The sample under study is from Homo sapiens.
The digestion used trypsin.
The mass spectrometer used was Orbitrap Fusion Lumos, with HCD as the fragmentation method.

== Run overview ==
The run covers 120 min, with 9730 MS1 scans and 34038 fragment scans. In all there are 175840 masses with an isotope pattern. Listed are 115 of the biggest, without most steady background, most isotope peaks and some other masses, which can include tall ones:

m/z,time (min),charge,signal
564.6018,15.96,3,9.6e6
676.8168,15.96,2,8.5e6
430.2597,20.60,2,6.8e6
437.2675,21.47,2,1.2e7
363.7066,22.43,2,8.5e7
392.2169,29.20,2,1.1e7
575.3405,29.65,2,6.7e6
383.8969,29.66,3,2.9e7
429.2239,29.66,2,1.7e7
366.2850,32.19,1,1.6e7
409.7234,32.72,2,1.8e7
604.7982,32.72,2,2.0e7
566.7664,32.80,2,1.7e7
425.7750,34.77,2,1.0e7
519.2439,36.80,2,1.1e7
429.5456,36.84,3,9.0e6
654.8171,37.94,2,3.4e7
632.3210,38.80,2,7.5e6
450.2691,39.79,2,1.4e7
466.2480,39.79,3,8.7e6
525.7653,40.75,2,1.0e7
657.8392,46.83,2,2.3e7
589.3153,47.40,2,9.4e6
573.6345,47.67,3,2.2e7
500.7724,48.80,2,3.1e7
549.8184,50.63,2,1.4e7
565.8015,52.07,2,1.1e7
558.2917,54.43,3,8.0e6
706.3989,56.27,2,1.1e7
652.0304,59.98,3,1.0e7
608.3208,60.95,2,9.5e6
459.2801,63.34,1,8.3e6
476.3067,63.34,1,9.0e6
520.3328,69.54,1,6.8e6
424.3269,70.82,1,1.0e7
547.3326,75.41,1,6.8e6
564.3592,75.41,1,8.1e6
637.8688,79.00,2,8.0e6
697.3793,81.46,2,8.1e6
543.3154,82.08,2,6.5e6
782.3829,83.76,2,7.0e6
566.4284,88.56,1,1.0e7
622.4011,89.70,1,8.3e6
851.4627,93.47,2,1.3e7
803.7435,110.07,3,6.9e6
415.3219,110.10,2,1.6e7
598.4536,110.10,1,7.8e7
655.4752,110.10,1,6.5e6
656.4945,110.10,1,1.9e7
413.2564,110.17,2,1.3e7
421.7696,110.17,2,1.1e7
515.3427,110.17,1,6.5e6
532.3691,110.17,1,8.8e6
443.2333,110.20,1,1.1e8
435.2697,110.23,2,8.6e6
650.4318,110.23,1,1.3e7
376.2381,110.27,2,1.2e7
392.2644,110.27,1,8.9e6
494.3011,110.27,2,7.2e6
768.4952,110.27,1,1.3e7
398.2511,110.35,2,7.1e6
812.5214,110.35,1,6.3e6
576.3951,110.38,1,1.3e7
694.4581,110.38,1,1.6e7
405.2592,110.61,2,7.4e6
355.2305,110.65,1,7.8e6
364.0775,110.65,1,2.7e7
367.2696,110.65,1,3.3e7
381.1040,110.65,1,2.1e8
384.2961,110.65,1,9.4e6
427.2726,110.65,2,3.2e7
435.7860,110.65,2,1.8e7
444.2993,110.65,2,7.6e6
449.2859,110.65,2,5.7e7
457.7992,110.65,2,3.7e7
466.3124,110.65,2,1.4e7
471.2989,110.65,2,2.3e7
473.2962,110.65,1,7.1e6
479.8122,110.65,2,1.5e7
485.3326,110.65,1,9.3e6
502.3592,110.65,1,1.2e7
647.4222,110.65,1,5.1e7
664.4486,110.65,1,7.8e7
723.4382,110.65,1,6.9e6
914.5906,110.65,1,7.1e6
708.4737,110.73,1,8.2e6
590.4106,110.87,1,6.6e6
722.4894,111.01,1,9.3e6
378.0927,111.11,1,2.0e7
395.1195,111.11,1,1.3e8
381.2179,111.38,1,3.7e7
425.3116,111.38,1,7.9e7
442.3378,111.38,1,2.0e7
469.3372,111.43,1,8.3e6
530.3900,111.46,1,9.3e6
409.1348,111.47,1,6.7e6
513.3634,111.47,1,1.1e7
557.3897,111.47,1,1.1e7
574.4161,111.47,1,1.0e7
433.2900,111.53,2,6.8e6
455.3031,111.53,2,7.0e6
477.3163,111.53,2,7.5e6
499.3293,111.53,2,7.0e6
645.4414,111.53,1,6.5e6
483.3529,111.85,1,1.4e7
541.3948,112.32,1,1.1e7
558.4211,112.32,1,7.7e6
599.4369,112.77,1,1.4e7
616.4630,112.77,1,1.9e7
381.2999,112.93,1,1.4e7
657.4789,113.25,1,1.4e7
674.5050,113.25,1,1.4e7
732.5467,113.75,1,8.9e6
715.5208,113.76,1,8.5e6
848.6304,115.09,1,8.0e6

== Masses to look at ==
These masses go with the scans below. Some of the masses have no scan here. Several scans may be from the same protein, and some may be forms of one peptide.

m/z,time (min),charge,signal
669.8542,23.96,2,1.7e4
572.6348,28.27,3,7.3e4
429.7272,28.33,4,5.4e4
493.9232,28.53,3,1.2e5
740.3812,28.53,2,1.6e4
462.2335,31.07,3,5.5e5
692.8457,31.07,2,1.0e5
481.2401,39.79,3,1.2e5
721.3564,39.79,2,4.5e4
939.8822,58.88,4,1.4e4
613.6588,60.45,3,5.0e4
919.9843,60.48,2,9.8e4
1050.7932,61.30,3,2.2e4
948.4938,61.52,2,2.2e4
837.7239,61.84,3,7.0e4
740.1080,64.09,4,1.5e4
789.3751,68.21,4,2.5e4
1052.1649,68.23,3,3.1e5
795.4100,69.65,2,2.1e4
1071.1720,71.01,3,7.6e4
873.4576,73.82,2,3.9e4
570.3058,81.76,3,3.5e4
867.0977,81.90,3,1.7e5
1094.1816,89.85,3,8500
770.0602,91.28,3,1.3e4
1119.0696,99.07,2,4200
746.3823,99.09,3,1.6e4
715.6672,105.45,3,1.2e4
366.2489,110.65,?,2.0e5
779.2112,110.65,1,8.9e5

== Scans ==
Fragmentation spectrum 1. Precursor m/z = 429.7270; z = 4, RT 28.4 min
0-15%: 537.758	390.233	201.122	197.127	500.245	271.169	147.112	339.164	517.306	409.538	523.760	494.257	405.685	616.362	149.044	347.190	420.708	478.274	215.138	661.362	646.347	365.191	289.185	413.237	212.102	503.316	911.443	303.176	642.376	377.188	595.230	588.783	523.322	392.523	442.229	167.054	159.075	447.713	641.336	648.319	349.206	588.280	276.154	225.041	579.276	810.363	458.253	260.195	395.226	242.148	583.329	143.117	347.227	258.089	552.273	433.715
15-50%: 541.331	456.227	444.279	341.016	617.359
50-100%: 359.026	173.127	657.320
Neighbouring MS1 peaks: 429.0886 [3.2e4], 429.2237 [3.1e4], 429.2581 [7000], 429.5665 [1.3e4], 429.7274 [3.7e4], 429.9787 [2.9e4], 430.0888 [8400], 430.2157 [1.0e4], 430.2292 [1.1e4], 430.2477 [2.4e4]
Ions assigned:
147.112 → y1
260.195 → y2
347.227 → y3
444.279 → y4
541.331 → y5
271.169 → y5 2+
642.376 → y6
583.329 → b5
420.708 → b7 2+
911.443 → b8
456.227 → b8 2+
537.758 → b9 2+
588.280 → b10 2+
392.523 → b10 3+
523.322 → y5-H2O
447.713 → b8-NH3 2+
579.276 → b10-H2O 2+
395.226 → int. PPSL
588.783 → b10 2+ 13C
Ranked matches:
1. SKRPNPC(cam)AYTPPSLK (firm, 99%)
From: Protein phosphatase 1 regulatory subunit 1B (PPP1R1B, Q9UD71)
Probable second peptide in the scan: VHQLYETIQR, 3+, precursor 429.57. Ions: y2 303.176, b3 365.191, b4 478.274, y4 517.306, b5 641.336, y5 646.347

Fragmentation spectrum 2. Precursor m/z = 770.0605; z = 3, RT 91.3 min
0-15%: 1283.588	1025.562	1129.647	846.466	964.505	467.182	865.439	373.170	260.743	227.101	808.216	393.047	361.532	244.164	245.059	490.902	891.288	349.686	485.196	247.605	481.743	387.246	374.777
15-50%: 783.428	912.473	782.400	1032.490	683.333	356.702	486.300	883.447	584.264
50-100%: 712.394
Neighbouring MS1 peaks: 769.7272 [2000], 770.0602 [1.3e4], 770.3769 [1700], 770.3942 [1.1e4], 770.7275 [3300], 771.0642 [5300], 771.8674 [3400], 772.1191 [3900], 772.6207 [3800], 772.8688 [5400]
Ions assigned:
486.300 → y4
712.394 → y6
356.702 → y6 2+
783.428 → y7
912.473 → y8
1025.562 → y9
485.196 → b5
584.264 → b6
683.333 → b7
782.400 → b8
883.447 → b9
467.182 → b5-H2O
865.439 → b9-H2O
964.505 → b10-H2O
227.101 → int. PE
373.170 → int. TVGD
Ranked matches:
1. DPNSAVVVTVGDELEAPEPITR (good, 90%)
From: Syntaphilin (SNPH, O15079)

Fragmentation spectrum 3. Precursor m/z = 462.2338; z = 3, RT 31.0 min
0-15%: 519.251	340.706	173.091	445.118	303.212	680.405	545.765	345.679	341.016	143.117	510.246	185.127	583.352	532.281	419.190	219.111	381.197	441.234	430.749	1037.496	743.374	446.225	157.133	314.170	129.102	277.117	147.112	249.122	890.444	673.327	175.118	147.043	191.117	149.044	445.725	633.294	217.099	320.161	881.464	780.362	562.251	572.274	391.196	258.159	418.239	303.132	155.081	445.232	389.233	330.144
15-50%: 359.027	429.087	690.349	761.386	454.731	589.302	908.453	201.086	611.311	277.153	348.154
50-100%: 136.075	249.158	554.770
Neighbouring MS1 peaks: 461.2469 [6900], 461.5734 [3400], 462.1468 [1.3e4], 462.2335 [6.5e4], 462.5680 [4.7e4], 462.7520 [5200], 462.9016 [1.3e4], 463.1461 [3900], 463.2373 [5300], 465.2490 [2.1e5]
Ions assigned:
147.112 → y1
303.212 → y2
418.239 → y3
532.281 → y4
589.302 → y5
690.349 → y6
345.679 → y6 2+
761.386 → y7
381.197 → y7 2+
908.453 → y8
454.731 → y8 2+
1037.496 → y9
519.251 → y9 2+
554.770 → y10 2+
611.311 → y11 2+
277.153 → b2
129.102 → y1-H2O
572.274 → y5-NH3
673.327 → y6-NH3
743.374 → y7-H2O
890.444 → y8-H2O
445.725 → y8-H2O 2+
510.246 → y9-H2O 2+
545.765 → y10-H2O 2+
249.158 → a2
155.081 → int. AT-H2O
157.133 → int. LA-CO
173.091 → int. AT
185.127 → int. LA
191.117 → int. FA-CO
201.086 → int. AE
219.111 → int. FA
249.122 → int. EF-CO
277.117 → int. EF
314.170 → int. LAE
320.161 → int. FAT
330.144 → int. AEF-H2O
348.154 → int. AEF
419.190 → int. AEFA
136.075 → imm(Y)
Ranked matches:
1. YLAEFATGNDRK (firm, 99%)
From: 14-3-3 protein epsilon (YWHAE, P62258)

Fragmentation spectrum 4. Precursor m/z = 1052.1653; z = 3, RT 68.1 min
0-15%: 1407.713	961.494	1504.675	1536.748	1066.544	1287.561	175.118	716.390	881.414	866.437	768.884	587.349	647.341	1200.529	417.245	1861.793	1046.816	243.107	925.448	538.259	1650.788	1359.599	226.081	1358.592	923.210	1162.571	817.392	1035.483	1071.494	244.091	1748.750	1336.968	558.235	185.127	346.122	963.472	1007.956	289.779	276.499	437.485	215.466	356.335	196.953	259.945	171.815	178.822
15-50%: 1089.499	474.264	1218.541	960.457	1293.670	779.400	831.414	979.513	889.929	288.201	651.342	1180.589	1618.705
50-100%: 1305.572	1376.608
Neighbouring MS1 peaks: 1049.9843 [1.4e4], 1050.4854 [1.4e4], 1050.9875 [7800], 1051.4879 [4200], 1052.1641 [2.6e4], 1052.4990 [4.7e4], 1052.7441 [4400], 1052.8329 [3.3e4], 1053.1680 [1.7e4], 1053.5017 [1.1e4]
Ions assigned:
175.118 → y1
288.201 → y2
417.245 → y3
474.264 → y4
587.349 → y5
716.390 → y6
831.414 → y7
960.457 → y8
1089.499 → y9
1218.541 → y10
1305.572 → y11
1376.608 → y12
1504.675 → y13
1618.705 → y14
1861.793 → y16
185.127 → b2
538.259 → b5
651.342 → b6
779.400 → b7
866.437 → b8
979.513 → b9
1066.544 → b10
1180.589 → b11
1293.670 → b12
647.341 → b12 2+
1407.713 → b13
1536.748 → b14
768.884 → b14 2+
1650.788 → b15
889.929 → b16 2+
925.448 → b17 2+
1071.494 → y9-H2O
1200.529 → y10-H2O
1287.561 → y11-H2O
1358.592 → y12-H2O
1162.571 → b11-H2O
817.392 → b15-NH3 2+
881.414 → b16-NH3 2+
226.081 → int. NE-H2O
243.107 → int. NQ
244.091 → int. NE
346.122 → int. SEE
1359.599 → y12-H2O 13C
Ranked matches:
1. IAESHLQSISNLNENQASEEEDELGELR (firm, 99%)
From: Protein phosphatase 1 regulatory subunit 1B (PPP1R1B, Q9UD71)

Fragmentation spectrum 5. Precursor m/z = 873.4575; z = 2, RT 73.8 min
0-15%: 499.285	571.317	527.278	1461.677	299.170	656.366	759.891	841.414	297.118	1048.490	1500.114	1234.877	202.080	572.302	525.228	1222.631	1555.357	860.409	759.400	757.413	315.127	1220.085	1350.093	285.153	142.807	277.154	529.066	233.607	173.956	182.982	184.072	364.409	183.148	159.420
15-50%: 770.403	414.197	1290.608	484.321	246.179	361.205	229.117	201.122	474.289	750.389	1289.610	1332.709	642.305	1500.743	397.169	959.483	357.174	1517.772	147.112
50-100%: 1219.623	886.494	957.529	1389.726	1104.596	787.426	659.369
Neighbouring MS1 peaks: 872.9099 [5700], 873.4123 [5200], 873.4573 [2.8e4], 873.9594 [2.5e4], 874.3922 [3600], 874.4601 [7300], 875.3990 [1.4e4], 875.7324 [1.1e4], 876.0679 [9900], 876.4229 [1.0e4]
Ions assigned:
147.112 → y1
246.179 → y2
361.205 → y3
474.289 → y4
659.369 → y6
787.426 → y7
886.494 → y8
957.529 → y9
1104.596 → y10
1219.623 → y11
1332.709 → y12
1389.726 → y13
1517.772 → y14
759.400 → y14 2+
229.117 → b2
357.174 → b3
414.197 → b4
527.278 → b5
642.305 → b6
860.409 → b8
959.483 → b9
770.403 → y7-NH3
750.389 → y14-H2O 2+
397.169 → b4-NH3
201.122 → a2
499.285 → a5
285.153 → int. VQG
297.118 → int. EQG-H2O
299.170 → int. QGL
315.127 → int. EQG
Ranked matches:
1. VEQGLDFAVQGQLDVK (firm, 99%)
From: Microtubule-associated protein 2 (MAP2, P11137)

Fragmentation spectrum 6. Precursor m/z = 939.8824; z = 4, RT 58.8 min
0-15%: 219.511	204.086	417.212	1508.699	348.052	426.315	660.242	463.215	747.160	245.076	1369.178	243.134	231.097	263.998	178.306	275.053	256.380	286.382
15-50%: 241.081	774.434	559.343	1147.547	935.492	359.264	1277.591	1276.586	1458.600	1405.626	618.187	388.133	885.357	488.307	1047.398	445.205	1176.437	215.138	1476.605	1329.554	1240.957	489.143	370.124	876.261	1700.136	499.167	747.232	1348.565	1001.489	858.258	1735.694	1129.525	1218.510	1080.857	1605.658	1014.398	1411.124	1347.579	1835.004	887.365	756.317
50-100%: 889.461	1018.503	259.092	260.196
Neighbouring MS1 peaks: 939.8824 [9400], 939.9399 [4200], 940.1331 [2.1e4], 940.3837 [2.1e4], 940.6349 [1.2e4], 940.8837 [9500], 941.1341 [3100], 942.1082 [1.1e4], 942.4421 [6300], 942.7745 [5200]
Ions assigned:
260.196 → y2
359.264 → y3
488.307 → y4
559.343 → y5
774.434 → y7
889.461 → y8
1018.503 → y9
1147.547 → y10
1276.586 → y11
1405.626 → y12
243.134 → b2
463.215 → b4
1347.579 → b11
1476.605 → b12
1605.658 → b13
1047.398 → b17 2+
1176.437 → b19 2+
1240.957 → b20 2+
1129.525 → y10-H2O
445.205 → b4-H2O
1329.554 → b11-H2O
1458.600 → b12-H2O
215.138 → a2
231.097 → int. EE-CO
241.081 → int. EE-H2O
245.076 → int. ED
259.092 → int. EE
370.124 → int. EEE-H2O
388.133 → int. EEE
489.143 → int. EEDD
756.317 → int. PREEDE
1277.591 → y11 13C
Ranked matches:
1. ELGYPREEDEEEEEDDEEEEEEEDSQAEVLK (firm, 99%)
From: Protein phosphatase 1 regulatory subunit 1B (PPP1R1B, Q9UD71)

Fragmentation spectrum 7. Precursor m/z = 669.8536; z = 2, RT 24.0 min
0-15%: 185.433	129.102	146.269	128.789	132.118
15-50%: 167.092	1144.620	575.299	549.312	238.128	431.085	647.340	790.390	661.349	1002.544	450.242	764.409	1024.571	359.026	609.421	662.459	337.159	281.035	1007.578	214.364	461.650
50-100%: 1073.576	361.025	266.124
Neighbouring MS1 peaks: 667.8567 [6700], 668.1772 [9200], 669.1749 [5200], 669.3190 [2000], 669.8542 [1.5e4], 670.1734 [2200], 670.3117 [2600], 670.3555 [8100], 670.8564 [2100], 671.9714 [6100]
Ions assigned:
575.299 → y5
790.390 → y7
1002.544 → y9
1073.576 → y10
1144.620 → y11
266.124 → b2
337.159 → b3
450.242 → b4
549.312 → b5
764.409 → b7
129.102 → y1-H2O
167.092 → a1
238.128 → a2
Ranked matches:
1. H(cam)AALVSQPETTK (fair, 65%)
2. (cam)-HAALVSQPETTK (speculative, 20%)
Positional isomers that this scan does not fully resolve.
From: Microtubule-associated protein 2 (MAP2, P11137)

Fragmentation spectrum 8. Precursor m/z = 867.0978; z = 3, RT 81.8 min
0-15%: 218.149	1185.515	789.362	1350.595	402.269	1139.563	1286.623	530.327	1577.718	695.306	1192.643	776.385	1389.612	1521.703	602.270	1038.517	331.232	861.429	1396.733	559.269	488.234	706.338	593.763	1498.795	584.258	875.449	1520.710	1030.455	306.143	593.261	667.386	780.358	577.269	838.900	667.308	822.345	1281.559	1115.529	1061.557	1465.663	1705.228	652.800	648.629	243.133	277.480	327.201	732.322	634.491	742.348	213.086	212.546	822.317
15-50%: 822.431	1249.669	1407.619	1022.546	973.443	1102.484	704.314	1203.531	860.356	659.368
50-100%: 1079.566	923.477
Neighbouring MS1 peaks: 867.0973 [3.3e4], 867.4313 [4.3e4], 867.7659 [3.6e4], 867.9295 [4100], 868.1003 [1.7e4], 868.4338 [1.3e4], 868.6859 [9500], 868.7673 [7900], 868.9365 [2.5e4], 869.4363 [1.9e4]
Ions assigned:
218.149 → y2
331.232 → y3
402.269 → y4
530.327 → y5
659.368 → y6
822.431 → y7
923.477 → y8
1022.546 → y9
1079.566 → y10
1192.643 → y11
1249.669 → y12
1396.733 → y13
488.234 → b4
559.269 → b5
860.356 → b8
973.443 → b9
1102.484 → b10
1203.531 → b11
602.270 → b11 2+
1350.595 → b12
1407.619 → b13
704.314 → b13 2+
1520.710 → b14
1577.718 → b15
789.362 → b15 2+
838.900 → b16 2+
1061.557 → y10-H2O
1185.515 → b11-H2O
593.261 → b11-H2O 2+
1389.612 → b13-H2O
695.306 → b13-H2O 2+
780.358 → b15-H2O 2+
243.133 → int. EI
306.143 → int. TFG
327.201 → int. GLGV
593.763 → b11-H2O 2+ 13C
1521.703 → b14 13C
Ranked matches:
1. KTEEAGDEIETFGLGVTYEQALAK (firm, 99%)
From: Microtubule-associated protein 2 (MAP2, P11137)

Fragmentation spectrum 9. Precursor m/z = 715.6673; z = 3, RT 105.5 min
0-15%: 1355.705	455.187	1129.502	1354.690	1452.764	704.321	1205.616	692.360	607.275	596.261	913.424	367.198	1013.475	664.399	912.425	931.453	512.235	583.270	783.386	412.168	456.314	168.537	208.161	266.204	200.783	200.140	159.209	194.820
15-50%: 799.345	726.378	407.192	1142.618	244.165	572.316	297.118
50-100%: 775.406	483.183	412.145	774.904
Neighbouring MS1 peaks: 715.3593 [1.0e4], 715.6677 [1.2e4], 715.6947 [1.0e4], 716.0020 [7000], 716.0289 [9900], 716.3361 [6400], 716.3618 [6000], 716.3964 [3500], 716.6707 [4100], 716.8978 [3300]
Ions assigned:
583.270 → y4
799.345 → y6
912.425 → y7
1013.475 → y8
704.321 → b7
913.424 → y7 13C
Ranked matches:
1. AAFDDAIAELDTLSEE(cam)SYK (speculative, 20%)
2. AAFDDAIAELDTLSEESYK(cam) (speculative, 15%)
Positional isomers that this scan does not fully resolve.
From: 14-3-3 protein epsilon (YWHAE, P62258), if the peptide is right

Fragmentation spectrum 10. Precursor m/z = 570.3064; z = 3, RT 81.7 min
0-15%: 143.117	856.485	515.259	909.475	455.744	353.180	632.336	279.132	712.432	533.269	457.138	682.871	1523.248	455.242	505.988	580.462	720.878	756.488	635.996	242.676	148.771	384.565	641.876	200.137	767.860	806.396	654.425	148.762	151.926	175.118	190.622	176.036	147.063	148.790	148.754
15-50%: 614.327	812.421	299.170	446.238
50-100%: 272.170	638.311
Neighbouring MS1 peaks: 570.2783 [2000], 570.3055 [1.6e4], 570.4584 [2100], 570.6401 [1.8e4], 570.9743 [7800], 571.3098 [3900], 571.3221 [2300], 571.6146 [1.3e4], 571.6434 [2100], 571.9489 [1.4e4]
Ions assigned:
175.118 → y1
272.170 → y2
812.421 → y7
909.475 → y8
455.242 → y8 2+
299.170 → b2
446.238 → b3
533.269 → b4
632.336 → b5
515.259 → b4-H2O
614.327 → b5-H2O
143.117 → a1
353.180 → int. APPS
638.311 → int. PPSQLD
Ranked matches:
1. (cam)-IQFSVPAPPSQLDPR (fair, 75%)
From: Protein phosphatase 1 regulatory subunit 1B (PPP1R1B, Q9UD71), if the peptide is right

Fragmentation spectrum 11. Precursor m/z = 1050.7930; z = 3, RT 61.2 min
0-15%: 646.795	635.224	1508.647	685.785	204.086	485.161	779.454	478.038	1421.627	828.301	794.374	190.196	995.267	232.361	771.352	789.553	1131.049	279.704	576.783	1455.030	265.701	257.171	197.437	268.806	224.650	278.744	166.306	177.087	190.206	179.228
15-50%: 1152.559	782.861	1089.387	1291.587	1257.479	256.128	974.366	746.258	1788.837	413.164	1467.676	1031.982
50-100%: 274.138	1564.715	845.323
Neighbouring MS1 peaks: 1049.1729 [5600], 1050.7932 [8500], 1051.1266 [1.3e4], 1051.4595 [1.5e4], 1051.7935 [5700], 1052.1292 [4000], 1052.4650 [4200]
Ions assigned:
177.087 → y2
274.138 → y3
771.352 → y8
1152.559 → y11
576.783 → y11 2+
1467.676 → y14
1564.715 → y15
782.861 → y15 2+
746.258 → b7
845.323 → b8
974.366 → b9
1089.387 → b10
1257.479 → b12
256.128 → y3-H2O
485.161 → b5-H2O
828.301 → b8-NH3
413.164 → int. EDPA
Ranked matches:
1. (cam)-DGGSEDQVEDPALSEPGEEPQRPSPSEPGT (speculative, 15%)
2. D(cam)GGSEDQVEDPALSEPGEEPQRPSPSEPGT (speculative, 10%)
3. DGGSE(cam)DQVEDPALSEPGEEPQRPSPSEPGT (speculative, 5%)
Positional isomers that this scan does not fully resolve.
From: Protein phosphatase 1 regulatory subunit 1B (PPP1R1B, Q9UD71), if the peptide is right

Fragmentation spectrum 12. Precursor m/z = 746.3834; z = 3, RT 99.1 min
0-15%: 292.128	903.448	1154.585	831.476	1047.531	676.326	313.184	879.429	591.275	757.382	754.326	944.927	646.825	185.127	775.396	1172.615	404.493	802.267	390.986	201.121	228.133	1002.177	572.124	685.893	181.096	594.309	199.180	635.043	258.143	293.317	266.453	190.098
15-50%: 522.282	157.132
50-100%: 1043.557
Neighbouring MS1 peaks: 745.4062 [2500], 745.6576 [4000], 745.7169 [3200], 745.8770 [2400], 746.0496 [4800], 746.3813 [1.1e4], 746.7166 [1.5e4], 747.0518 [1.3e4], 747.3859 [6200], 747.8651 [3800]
Ions assigned:
831.476 → y7
1043.557 → y9
522.282 → y9 2+
185.127 → b2
313.184 → b3
676.326 → b6
775.396 → b7
903.448 → b8
258.143 → y2-H2O
1154.585 → y10-NH3
757.382 → b7-H2O
157.132 → a2
228.133 → int. VQ
292.128 → int. QY
Ranked matches:
1. AIQTDFVQYQPDLDTILEK (good, 90%)
From: Syntaphilin (SNPH, O15079)

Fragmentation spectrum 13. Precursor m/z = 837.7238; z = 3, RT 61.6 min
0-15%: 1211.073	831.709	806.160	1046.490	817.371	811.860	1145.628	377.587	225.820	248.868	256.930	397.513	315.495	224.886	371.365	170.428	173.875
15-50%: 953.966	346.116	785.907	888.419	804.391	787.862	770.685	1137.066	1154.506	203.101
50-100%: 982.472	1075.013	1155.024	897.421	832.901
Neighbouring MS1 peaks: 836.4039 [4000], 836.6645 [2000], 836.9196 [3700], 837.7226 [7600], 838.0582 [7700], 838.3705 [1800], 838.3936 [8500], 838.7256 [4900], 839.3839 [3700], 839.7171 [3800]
Ions assigned:
804.391 → y13 2+
832.901 → y14 2+
897.421 → y15 2+
953.966 → y16 2+
982.472 → y17 2+
1046.490 → y18 2+
1075.013 → y19 2+
1155.024 → y20 2+
203.101 → b2
888.419 → y15-H2O 2+
831.709 → prec-H2O 3+
346.116 → int. C(cam)GQ
Ranked matches:
1. TTC(cam)GQGLEGPWERPPPLDESER (good, 90%)
From: Protein phosphatase 1 regulatory subunit 1B (PPP1R1B, Q9UD71)

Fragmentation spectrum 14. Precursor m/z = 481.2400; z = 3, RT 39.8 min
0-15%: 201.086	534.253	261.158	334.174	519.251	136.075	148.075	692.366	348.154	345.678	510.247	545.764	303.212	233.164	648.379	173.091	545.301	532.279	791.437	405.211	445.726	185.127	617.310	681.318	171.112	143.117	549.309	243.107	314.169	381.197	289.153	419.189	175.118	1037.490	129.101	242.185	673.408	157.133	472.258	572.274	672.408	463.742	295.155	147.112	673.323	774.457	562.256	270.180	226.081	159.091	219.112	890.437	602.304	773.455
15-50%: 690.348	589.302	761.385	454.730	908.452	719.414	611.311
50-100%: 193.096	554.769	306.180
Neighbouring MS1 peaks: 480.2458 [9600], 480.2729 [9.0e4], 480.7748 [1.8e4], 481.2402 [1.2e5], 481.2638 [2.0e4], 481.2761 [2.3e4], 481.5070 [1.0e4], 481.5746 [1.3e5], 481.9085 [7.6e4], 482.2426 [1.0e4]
Relative to scan 3, the neutral mass is about 57.02 Da heavier. Recurring here: that scan's y7, y7 2+, y8, y8 2+, y9, y9 2+, y10 2+ and y11 2+. Shifted by that mass: that scan's b2 to 334.174.
Ions assigned:
147.112 → y1
303.212 → y2
532.279 → y4
589.302 → y5
295.155 → y5 2+
690.348 → y6
345.678 → y6 2+
761.385 → y7
381.197 → y7 2+
908.452 → y8
454.730 → y8 2+
1037.490 → y9
519.251 → y9 2+
554.769 → y10 2+
611.311 → y11 2+
334.174 → b2
405.211 → b3
534.253 → b4
681.318 → b5
129.101 → y1-H2O
572.274 → y5-NH3
673.323 → y6-NH3
890.437 → y8-H2O
445.726 → y8-H2O 2+
510.247 → y9-H2O 2+
545.764 → y10-H2O 2+
602.304 → y11-H2O 2+
193.096 → a1
306.180 → a2
157.133 → int. LA-CO
173.091 → int. AT
185.127 → int. LA
201.086 → int. AE
219.112 → int. FA
314.169 → int. LAE
348.154 → int. AEF
419.189 → int. AEFA
136.075 → imm(Y)
Ranked matches:
1. (cam)-YLAEFATGNDRK (good, 90%)
From: 14-3-3 protein epsilon (YWHAE, P62258)

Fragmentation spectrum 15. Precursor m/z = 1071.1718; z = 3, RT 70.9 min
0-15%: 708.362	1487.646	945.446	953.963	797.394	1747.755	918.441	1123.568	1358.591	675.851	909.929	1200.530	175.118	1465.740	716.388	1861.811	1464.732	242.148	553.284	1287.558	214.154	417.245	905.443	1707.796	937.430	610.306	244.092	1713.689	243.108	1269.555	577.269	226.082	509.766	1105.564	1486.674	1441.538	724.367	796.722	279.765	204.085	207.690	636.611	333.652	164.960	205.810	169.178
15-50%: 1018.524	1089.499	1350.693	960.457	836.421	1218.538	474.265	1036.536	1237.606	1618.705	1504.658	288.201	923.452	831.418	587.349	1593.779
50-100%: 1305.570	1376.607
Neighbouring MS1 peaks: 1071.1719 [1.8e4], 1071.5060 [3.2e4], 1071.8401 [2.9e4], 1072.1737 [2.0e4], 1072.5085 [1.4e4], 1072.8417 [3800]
Against scan 4, the neutral mass is about 57.02 Da heavier. Shared peaks include scan 4's y8, y9, y10, y11, y12, y13, y14 and y16. Shifted by that mass: that scan's b2 to 242.148, b6 to 708.362, b7 to 836.421, b8 to 923.452, b9 to 1036.536.
Ions assigned:
175.118 → y1
288.201 → y2
417.245 → y3
474.265 → y4
587.349 → y5
716.388 → y6
831.418 → y7
960.457 → y8
1089.499 → y9
1218.538 → y10
1305.570 → y11
1376.607 → y12
1504.658 → y13
1618.705 → y14
1747.755 → y15
1861.811 → y16
242.148 → b2
708.362 → b6
836.421 → b7
923.452 → b8
1036.536 → b9
1123.568 → b10
1237.606 → b11
1350.693 → b12
675.851 → b12 2+
1464.732 → b13
1593.779 → b14
797.394 → b14 2+
918.441 → b16 2+
953.963 → b17 2+
1200.530 → y10-H2O
1287.558 → y11-H2O
1358.591 → y12-H2O
1487.646 → y13-NH3
577.269 → b5-H2O
905.443 → b8-H2O
1018.524 → b9-H2O
509.766 → b9-H2O 2+
1105.564 → b10-H2O
553.284 → b10-H2O 2+
610.306 → b11-H2O 2+
909.929 → b16-NH3 2+
945.446 → b17-NH3 2+
214.154 → a2
226.082 → int. NE-H2O
243.108 → int. NQ
244.092 → int. NE
1465.740 → b13 13C
Ranked matches:
1. (cam)-IAESHLQSISNLNENQASEEEDELGELR (fair, 65%)
From: Protein phosphatase 1 regulatory subunit 1B (PPP1R1B, Q9UD71), if the peptide is right

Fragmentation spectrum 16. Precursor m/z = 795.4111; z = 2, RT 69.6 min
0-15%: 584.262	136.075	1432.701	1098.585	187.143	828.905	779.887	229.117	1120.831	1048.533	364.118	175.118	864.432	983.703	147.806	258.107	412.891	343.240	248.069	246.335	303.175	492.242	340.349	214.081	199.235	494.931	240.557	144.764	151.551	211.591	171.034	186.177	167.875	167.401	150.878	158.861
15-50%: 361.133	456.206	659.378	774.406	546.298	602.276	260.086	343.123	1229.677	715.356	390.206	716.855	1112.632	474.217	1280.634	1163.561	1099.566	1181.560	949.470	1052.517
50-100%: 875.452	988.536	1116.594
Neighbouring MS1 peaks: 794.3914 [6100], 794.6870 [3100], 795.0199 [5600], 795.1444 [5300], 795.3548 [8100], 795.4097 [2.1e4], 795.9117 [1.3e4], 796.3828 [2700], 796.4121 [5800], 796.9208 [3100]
Ions assigned:
175.118 → y1
303.175 → y3
390.206 → y4
546.298 → y6
659.378 → y7
774.406 → y8
875.452 → y9
988.536 → y10
1116.594 → y11
1229.677 → y12
260.086 → b2
361.133 → b3
474.217 → b4
602.276 → b5
715.356 → b6
1098.585 → y11-H2O
1099.566 → y11-NH3
343.123 → b3-H2O
456.206 → b4-H2O
584.262 → b5-H2O
229.117 → int. DL
Ranked matches:
1. (cam)-SDTLQITDLGVSGAR (fair, 70%)
From: Microtubule-associated protein 2 (MAP2, P11137), if the peptide is right

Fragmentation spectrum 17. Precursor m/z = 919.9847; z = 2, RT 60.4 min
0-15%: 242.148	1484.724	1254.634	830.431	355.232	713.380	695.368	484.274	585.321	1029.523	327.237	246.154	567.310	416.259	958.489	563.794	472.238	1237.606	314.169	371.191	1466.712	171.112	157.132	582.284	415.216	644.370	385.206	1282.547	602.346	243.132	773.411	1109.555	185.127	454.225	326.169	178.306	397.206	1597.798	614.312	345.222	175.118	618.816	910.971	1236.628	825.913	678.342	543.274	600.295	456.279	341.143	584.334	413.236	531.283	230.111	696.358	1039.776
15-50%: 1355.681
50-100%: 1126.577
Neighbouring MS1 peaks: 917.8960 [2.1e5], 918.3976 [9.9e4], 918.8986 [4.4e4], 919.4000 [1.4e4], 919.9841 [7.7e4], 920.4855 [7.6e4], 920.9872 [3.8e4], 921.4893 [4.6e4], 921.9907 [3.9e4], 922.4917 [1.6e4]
Ions assigned:
175.118 → y1
246.154 → y2
345.222 → y3
416.259 → y4
531.283 → y5
644.370 → y6
773.411 → y7
830.431 → y8
958.489 → y9
1029.523 → y10
1126.577 → y11
563.794 → y11 2+
1254.634 → y12
1355.681 → y13
678.342 → y13 2+
1484.724 → y14
1597.798 → y15
171.112 → b2
242.148 → b3
355.232 → b4
484.274 → b5
585.321 → b6
713.380 → b7
1109.555 → y11-NH3
1236.628 → y12-H2O
1237.606 → y12-NH3
618.816 → y12-H2O 2+
1466.712 → y14-H2O
825.913 → y16-H2O 2+
567.310 → b6-H2O
695.368 → b7-H2O
696.358 → b7-NH3
327.237 → a4
456.279 → a5
910.971 → prec-H2O 2+
157.132 → int. AI-CO
185.127 → int. AI
230.111 → int. TQ
243.132 → int. IE
314.169 → int. AIE
413.236 → int. VAIE
415.216 → int. AIET
472.238 → int. IETQ
Ranked matches:
1. AVAIETQPAQGELDAVAR (firm, 99%)
From: Microtubule-associated protein 6 (MAP6, Q96JE9)

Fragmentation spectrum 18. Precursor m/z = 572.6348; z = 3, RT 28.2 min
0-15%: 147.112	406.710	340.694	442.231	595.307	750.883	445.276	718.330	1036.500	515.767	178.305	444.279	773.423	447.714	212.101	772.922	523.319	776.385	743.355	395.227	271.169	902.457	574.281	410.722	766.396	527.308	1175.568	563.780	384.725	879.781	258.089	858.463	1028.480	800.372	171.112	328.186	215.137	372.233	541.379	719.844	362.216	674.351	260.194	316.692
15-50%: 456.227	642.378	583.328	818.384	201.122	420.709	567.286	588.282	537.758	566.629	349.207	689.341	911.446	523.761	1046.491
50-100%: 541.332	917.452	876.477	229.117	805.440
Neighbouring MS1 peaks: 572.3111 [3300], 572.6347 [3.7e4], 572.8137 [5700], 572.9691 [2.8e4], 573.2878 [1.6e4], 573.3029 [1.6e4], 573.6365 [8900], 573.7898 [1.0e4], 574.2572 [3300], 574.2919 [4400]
The same neutral mass as scan 1, at another charge and at about the same time. Recurring here: scan 1's b9 2+, b10 2+, y1, y2, y4, y5, y5 2+ and y6.
Ions assigned:
147.112 → y1
260.194 → y2
444.279 → y4
541.332 → y5
271.169 → y5 2+
642.378 → y6
805.440 → y7
876.477 → y8
1036.500 → y9
567.286 → y10 2+
750.883 → y13 2+
372.233 → b3
583.328 → b5
340.694 → b6 2+
420.709 → b7 2+
911.446 → b8
456.227 → b8 2+
537.758 → b9 2+
588.282 → b10 2+
523.319 → y5-H2O
858.463 → y8-H2O
447.714 → b8-NH3 2+
719.844 → b13-H2O 2+
776.385 → b14-H2O 2+
566.629 → prec-H2O 3+
201.122 → int. SL
212.101 → int. PN
258.089 → int. PC(cam)
395.227 → int. PPSL
Ranked matches:
1. SKRPNPC(cam)AYTPPSLK (firm, 99%)
From: Protein phosphatase 1 regulatory subunit 1B (PPP1R1B, Q9UD71)
Probable second peptide in the scan: VEVEEDGQLK, 2+, precursor 573.29. Ions: b2 229.117, b3 328.186, y4 445.276, y6 689.341, y7 818.384, y8 917.452, y9 1046.491

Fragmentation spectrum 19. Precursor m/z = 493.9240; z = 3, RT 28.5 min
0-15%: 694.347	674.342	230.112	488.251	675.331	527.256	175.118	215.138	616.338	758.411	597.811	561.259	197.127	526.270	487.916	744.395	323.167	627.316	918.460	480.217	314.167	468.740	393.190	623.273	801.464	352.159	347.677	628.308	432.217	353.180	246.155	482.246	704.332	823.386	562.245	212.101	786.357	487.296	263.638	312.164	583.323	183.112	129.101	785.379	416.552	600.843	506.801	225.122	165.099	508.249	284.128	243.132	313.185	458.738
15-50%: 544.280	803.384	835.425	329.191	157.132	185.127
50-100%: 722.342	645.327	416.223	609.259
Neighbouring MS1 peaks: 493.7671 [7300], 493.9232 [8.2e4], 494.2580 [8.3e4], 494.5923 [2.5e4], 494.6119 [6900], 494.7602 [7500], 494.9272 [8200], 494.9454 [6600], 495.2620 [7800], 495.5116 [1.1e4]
Ions assigned:
175.118 → y1
329.191 → y3
165.099 → y3 2+
416.223 → y4
544.280 → y5
645.327 → y6
323.167 → y6 2+
758.411 → y7
352.159 → b3
480.217 → b5
609.259 → b6
722.342 → b7
835.425 → b8
468.740 → b9 2+
312.164 → y3-NH3
526.270 → y5-H2O
527.256 → y5-NH3
263.638 → y5-H2O 2+
627.316 → y6-H2O
704.332 → b7-H2O
918.460 → b9-H2O
694.347 → a7
487.916 → prec-H2O 3+
197.127 → int. IT-H2O
212.101 → int. TQ-H2O
215.138 → int. IT
225.122 → int. EI-H2O
230.112 → int. TQ
243.132 → int. EI
314.167 → int. AEI
488.251 → prec-H2O 3+ 13C
Ranked matches:
1. VDHGAEIITQSPGR (firm, 99%)
From: Microtubule-associated protein 2 (MAP2, P11137)

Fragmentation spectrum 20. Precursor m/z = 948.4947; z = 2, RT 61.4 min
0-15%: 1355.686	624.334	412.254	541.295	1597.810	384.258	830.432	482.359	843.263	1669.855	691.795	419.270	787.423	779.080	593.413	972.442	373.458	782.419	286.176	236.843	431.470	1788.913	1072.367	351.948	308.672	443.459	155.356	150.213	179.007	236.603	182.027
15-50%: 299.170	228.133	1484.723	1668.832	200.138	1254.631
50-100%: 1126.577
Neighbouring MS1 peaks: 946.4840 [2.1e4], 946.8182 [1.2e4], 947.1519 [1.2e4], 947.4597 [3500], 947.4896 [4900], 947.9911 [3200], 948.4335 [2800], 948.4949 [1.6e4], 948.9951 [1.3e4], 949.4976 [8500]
Ions assigned:
830.432 → y8
1126.577 → y11
1254.631 → y12
1355.686 → y13
1484.723 → y14
1597.810 → y15
1668.832 → y16
228.133 → b2
299.170 → b3
412.254 → b4
541.295 → b5
624.334 → b6-H2O
200.138 → a2
384.258 → a4
Ranked matches:
1. (cam)-AVAIETQPAQGELDAVAR (speculative, 35%)
From: Microtubule-associated protein 6 (MAP6, Q96JE9), if the peptide is right

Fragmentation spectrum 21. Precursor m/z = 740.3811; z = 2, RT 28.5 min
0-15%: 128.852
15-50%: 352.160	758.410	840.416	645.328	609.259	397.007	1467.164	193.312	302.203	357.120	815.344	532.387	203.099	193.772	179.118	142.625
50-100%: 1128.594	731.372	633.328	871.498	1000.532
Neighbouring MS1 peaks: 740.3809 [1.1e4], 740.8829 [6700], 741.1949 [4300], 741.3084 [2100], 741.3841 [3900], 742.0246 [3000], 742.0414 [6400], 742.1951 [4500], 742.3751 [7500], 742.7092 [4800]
Same neutral mass as scan 19, in a different charge state and at about the same time. The peaks in common include scan 19's b3, b6, y6 and y7.
Ions assigned:
645.328 → y6
758.410 → y7
871.498 → y8
1000.532 → y9
1128.594 → y11
633.328 → y12 2+
352.160 → b3
609.259 → b6
731.372 → prec-H2O 2+
Ranked matches:
1. VDHGAEIITQSPGR (good, 90%)
From: Microtubule-associated protein 2 (MAP2, P11137)

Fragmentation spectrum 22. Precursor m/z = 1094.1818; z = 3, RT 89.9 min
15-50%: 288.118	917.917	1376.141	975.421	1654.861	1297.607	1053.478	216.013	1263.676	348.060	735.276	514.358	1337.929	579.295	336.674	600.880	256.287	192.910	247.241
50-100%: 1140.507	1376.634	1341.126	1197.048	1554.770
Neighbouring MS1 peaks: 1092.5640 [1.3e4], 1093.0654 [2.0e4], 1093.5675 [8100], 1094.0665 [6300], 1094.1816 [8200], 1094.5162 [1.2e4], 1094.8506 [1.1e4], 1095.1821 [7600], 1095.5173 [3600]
Ions assigned:
917.917 → y17 2+
1053.478 → y20 2+
1140.507 → y22 2+
1197.048 → y23 2+
1376.141 → y27 2+
288.118 → b3
1376.634 → y27 2+ 13C
Ranked matches:
1. TDALEASSLLSSGVDC(cam)GTEETSLHSSFGLGPR (good, 90%)
From: Syntaphilin (SNPH, O15079)

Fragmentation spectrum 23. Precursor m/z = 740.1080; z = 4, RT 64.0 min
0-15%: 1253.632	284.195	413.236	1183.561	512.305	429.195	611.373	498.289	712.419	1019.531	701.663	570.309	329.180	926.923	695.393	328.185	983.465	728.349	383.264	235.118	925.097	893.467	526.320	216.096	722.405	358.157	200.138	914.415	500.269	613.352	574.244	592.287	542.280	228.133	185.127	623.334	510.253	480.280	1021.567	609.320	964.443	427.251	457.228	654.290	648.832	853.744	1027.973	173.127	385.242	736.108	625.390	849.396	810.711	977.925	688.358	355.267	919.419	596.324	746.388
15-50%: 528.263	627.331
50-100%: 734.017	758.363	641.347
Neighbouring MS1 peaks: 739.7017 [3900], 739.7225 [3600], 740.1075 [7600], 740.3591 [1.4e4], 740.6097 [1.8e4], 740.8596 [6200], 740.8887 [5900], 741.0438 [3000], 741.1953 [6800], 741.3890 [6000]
Ions assigned:
893.467 → y7
926.923 → y14 2+
983.465 → y15 2+
701.663 → y16 3+
734.017 → y17 3+
925.097 → y22 3+
185.127 → b2
758.363 → b7
849.396 → b14 2+
964.443 → b16 2+
Ranked matches:
1. LATDKNDPHLC(cam)D(cam)FIETHYLNEQVK (speculative, 25%)
2. LATDKNDPHLC(cam)DFIETH(cam)YLNEQVK (speculative, 10%)
Positional isomers that this scan does not fully resolve.
From: Ferritin heavy chain (FTH1, P02794), if the peptide is right

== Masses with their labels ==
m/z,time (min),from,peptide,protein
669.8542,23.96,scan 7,H(cam)AALVSQPETTK (site uncertain),MAP2
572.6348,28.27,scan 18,SKRPNPC(cam)AYTPPSLK,PPP1R1B
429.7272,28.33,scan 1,SKRPNPC(cam)AYTPPSLK,PPP1R1B
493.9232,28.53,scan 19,VDHGAEIITQSPGR,MAP2
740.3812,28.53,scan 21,VDHGAEIITQSPGR,MAP2
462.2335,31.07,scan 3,YLAEFATGNDRK,YWHAE
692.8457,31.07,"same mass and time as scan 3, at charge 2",YLAEFATGNDRK,YWHAE
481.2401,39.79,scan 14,(cam)-YLAEFATGNDRK,YWHAE
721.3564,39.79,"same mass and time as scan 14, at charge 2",(cam)-YLAEFATGNDRK,YWHAE
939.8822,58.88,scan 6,ELGYPREEDEEEEEDDEEEEEEEDSQAEVLK,PPP1R1B
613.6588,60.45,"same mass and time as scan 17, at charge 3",AVAIETQPAQGELDAVAR,MAP6
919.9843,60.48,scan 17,AVAIETQPAQGELDAVAR,MAP6
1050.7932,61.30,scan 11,(cam)-DGGSEDQVEDPALSEPGEEPQRPSPSEPGT (only a guess),"PPP1R1B, if the peptide is right"
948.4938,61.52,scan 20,(cam)-AVAIETQPAQGELDAVAR (only a guess),"MAP6, if the peptide is right"
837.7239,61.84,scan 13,TTC(cam)GQGLEGPWERPPPLDESER,PPP1R1B
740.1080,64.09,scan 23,LATDKNDPHLC(cam)D(cam)FIETHYLNEQVK (only a guess),"FTH1, if the peptide is right"
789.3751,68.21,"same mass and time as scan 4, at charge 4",IAESHLQSISNLNENQASEEEDELGELR,PPP1R1B
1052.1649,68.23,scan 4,IAESHLQSISNLNENQASEEEDELGELR,PPP1R1B
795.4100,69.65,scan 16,(cam)-SDTLQITDLGVSGAR (uncertain),"MAP2, if the peptide is right"
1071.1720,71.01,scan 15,(cam)-IAESHLQSISNLNENQASEEEDELGELR (uncertain),"PPP1R1B, if the peptide is right"
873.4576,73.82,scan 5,VEQGLDFAVQGQLDVK,MAP2
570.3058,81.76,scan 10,(cam)-IQFSVPAPPSQLDPR (uncertain),"PPP1R1B, if the peptide is right"
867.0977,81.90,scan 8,KTEEAGDEIETFGLGVTYEQALAK,MAP2
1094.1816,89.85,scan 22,TDALEASSLLSSGVDC(cam)GTEETSLHSSFGLGPR,SNPH
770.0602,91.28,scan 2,DPNSAVVVTVGDELEAPEPITR,SNPH
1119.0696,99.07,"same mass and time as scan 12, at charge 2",AIQTDFVQYQPDLDTILEK,SNPH
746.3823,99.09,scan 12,AIQTDFVQYQPDLDTILEK,SNPH
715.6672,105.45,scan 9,AAFDDAIAELDTLSEE(cam)SYK (only a guess),"YWHAE, if the peptide is right"
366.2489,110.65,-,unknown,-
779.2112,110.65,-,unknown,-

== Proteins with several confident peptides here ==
- Scans 1, 4, 6, 13 and 18: 4 peptides of Protein phosphatase 1 regulatory subunit 1B (PPP1R1B, Q9UD71). These scans cover residues 66-80, 85-143 and 153-174 of its 204 residues. Scans 10, 11 and 15 may belong here too.
- Scans 2, 12 and 22: 3 peptides of Syntaphilin (SNPH, O15079). These scans cover residues 255-286, 313-331 and 360-381 of its 494 residues.
- Scans 5, 7, 8, 19 and 21: 4 peptides of Microtubule-associated protein 2 (MAP2, P11137). These scans cover residues 194-205, 979-1002, 1034-1049 and 1772-1785 of its 1827 residues. Scan 16 may belong here too.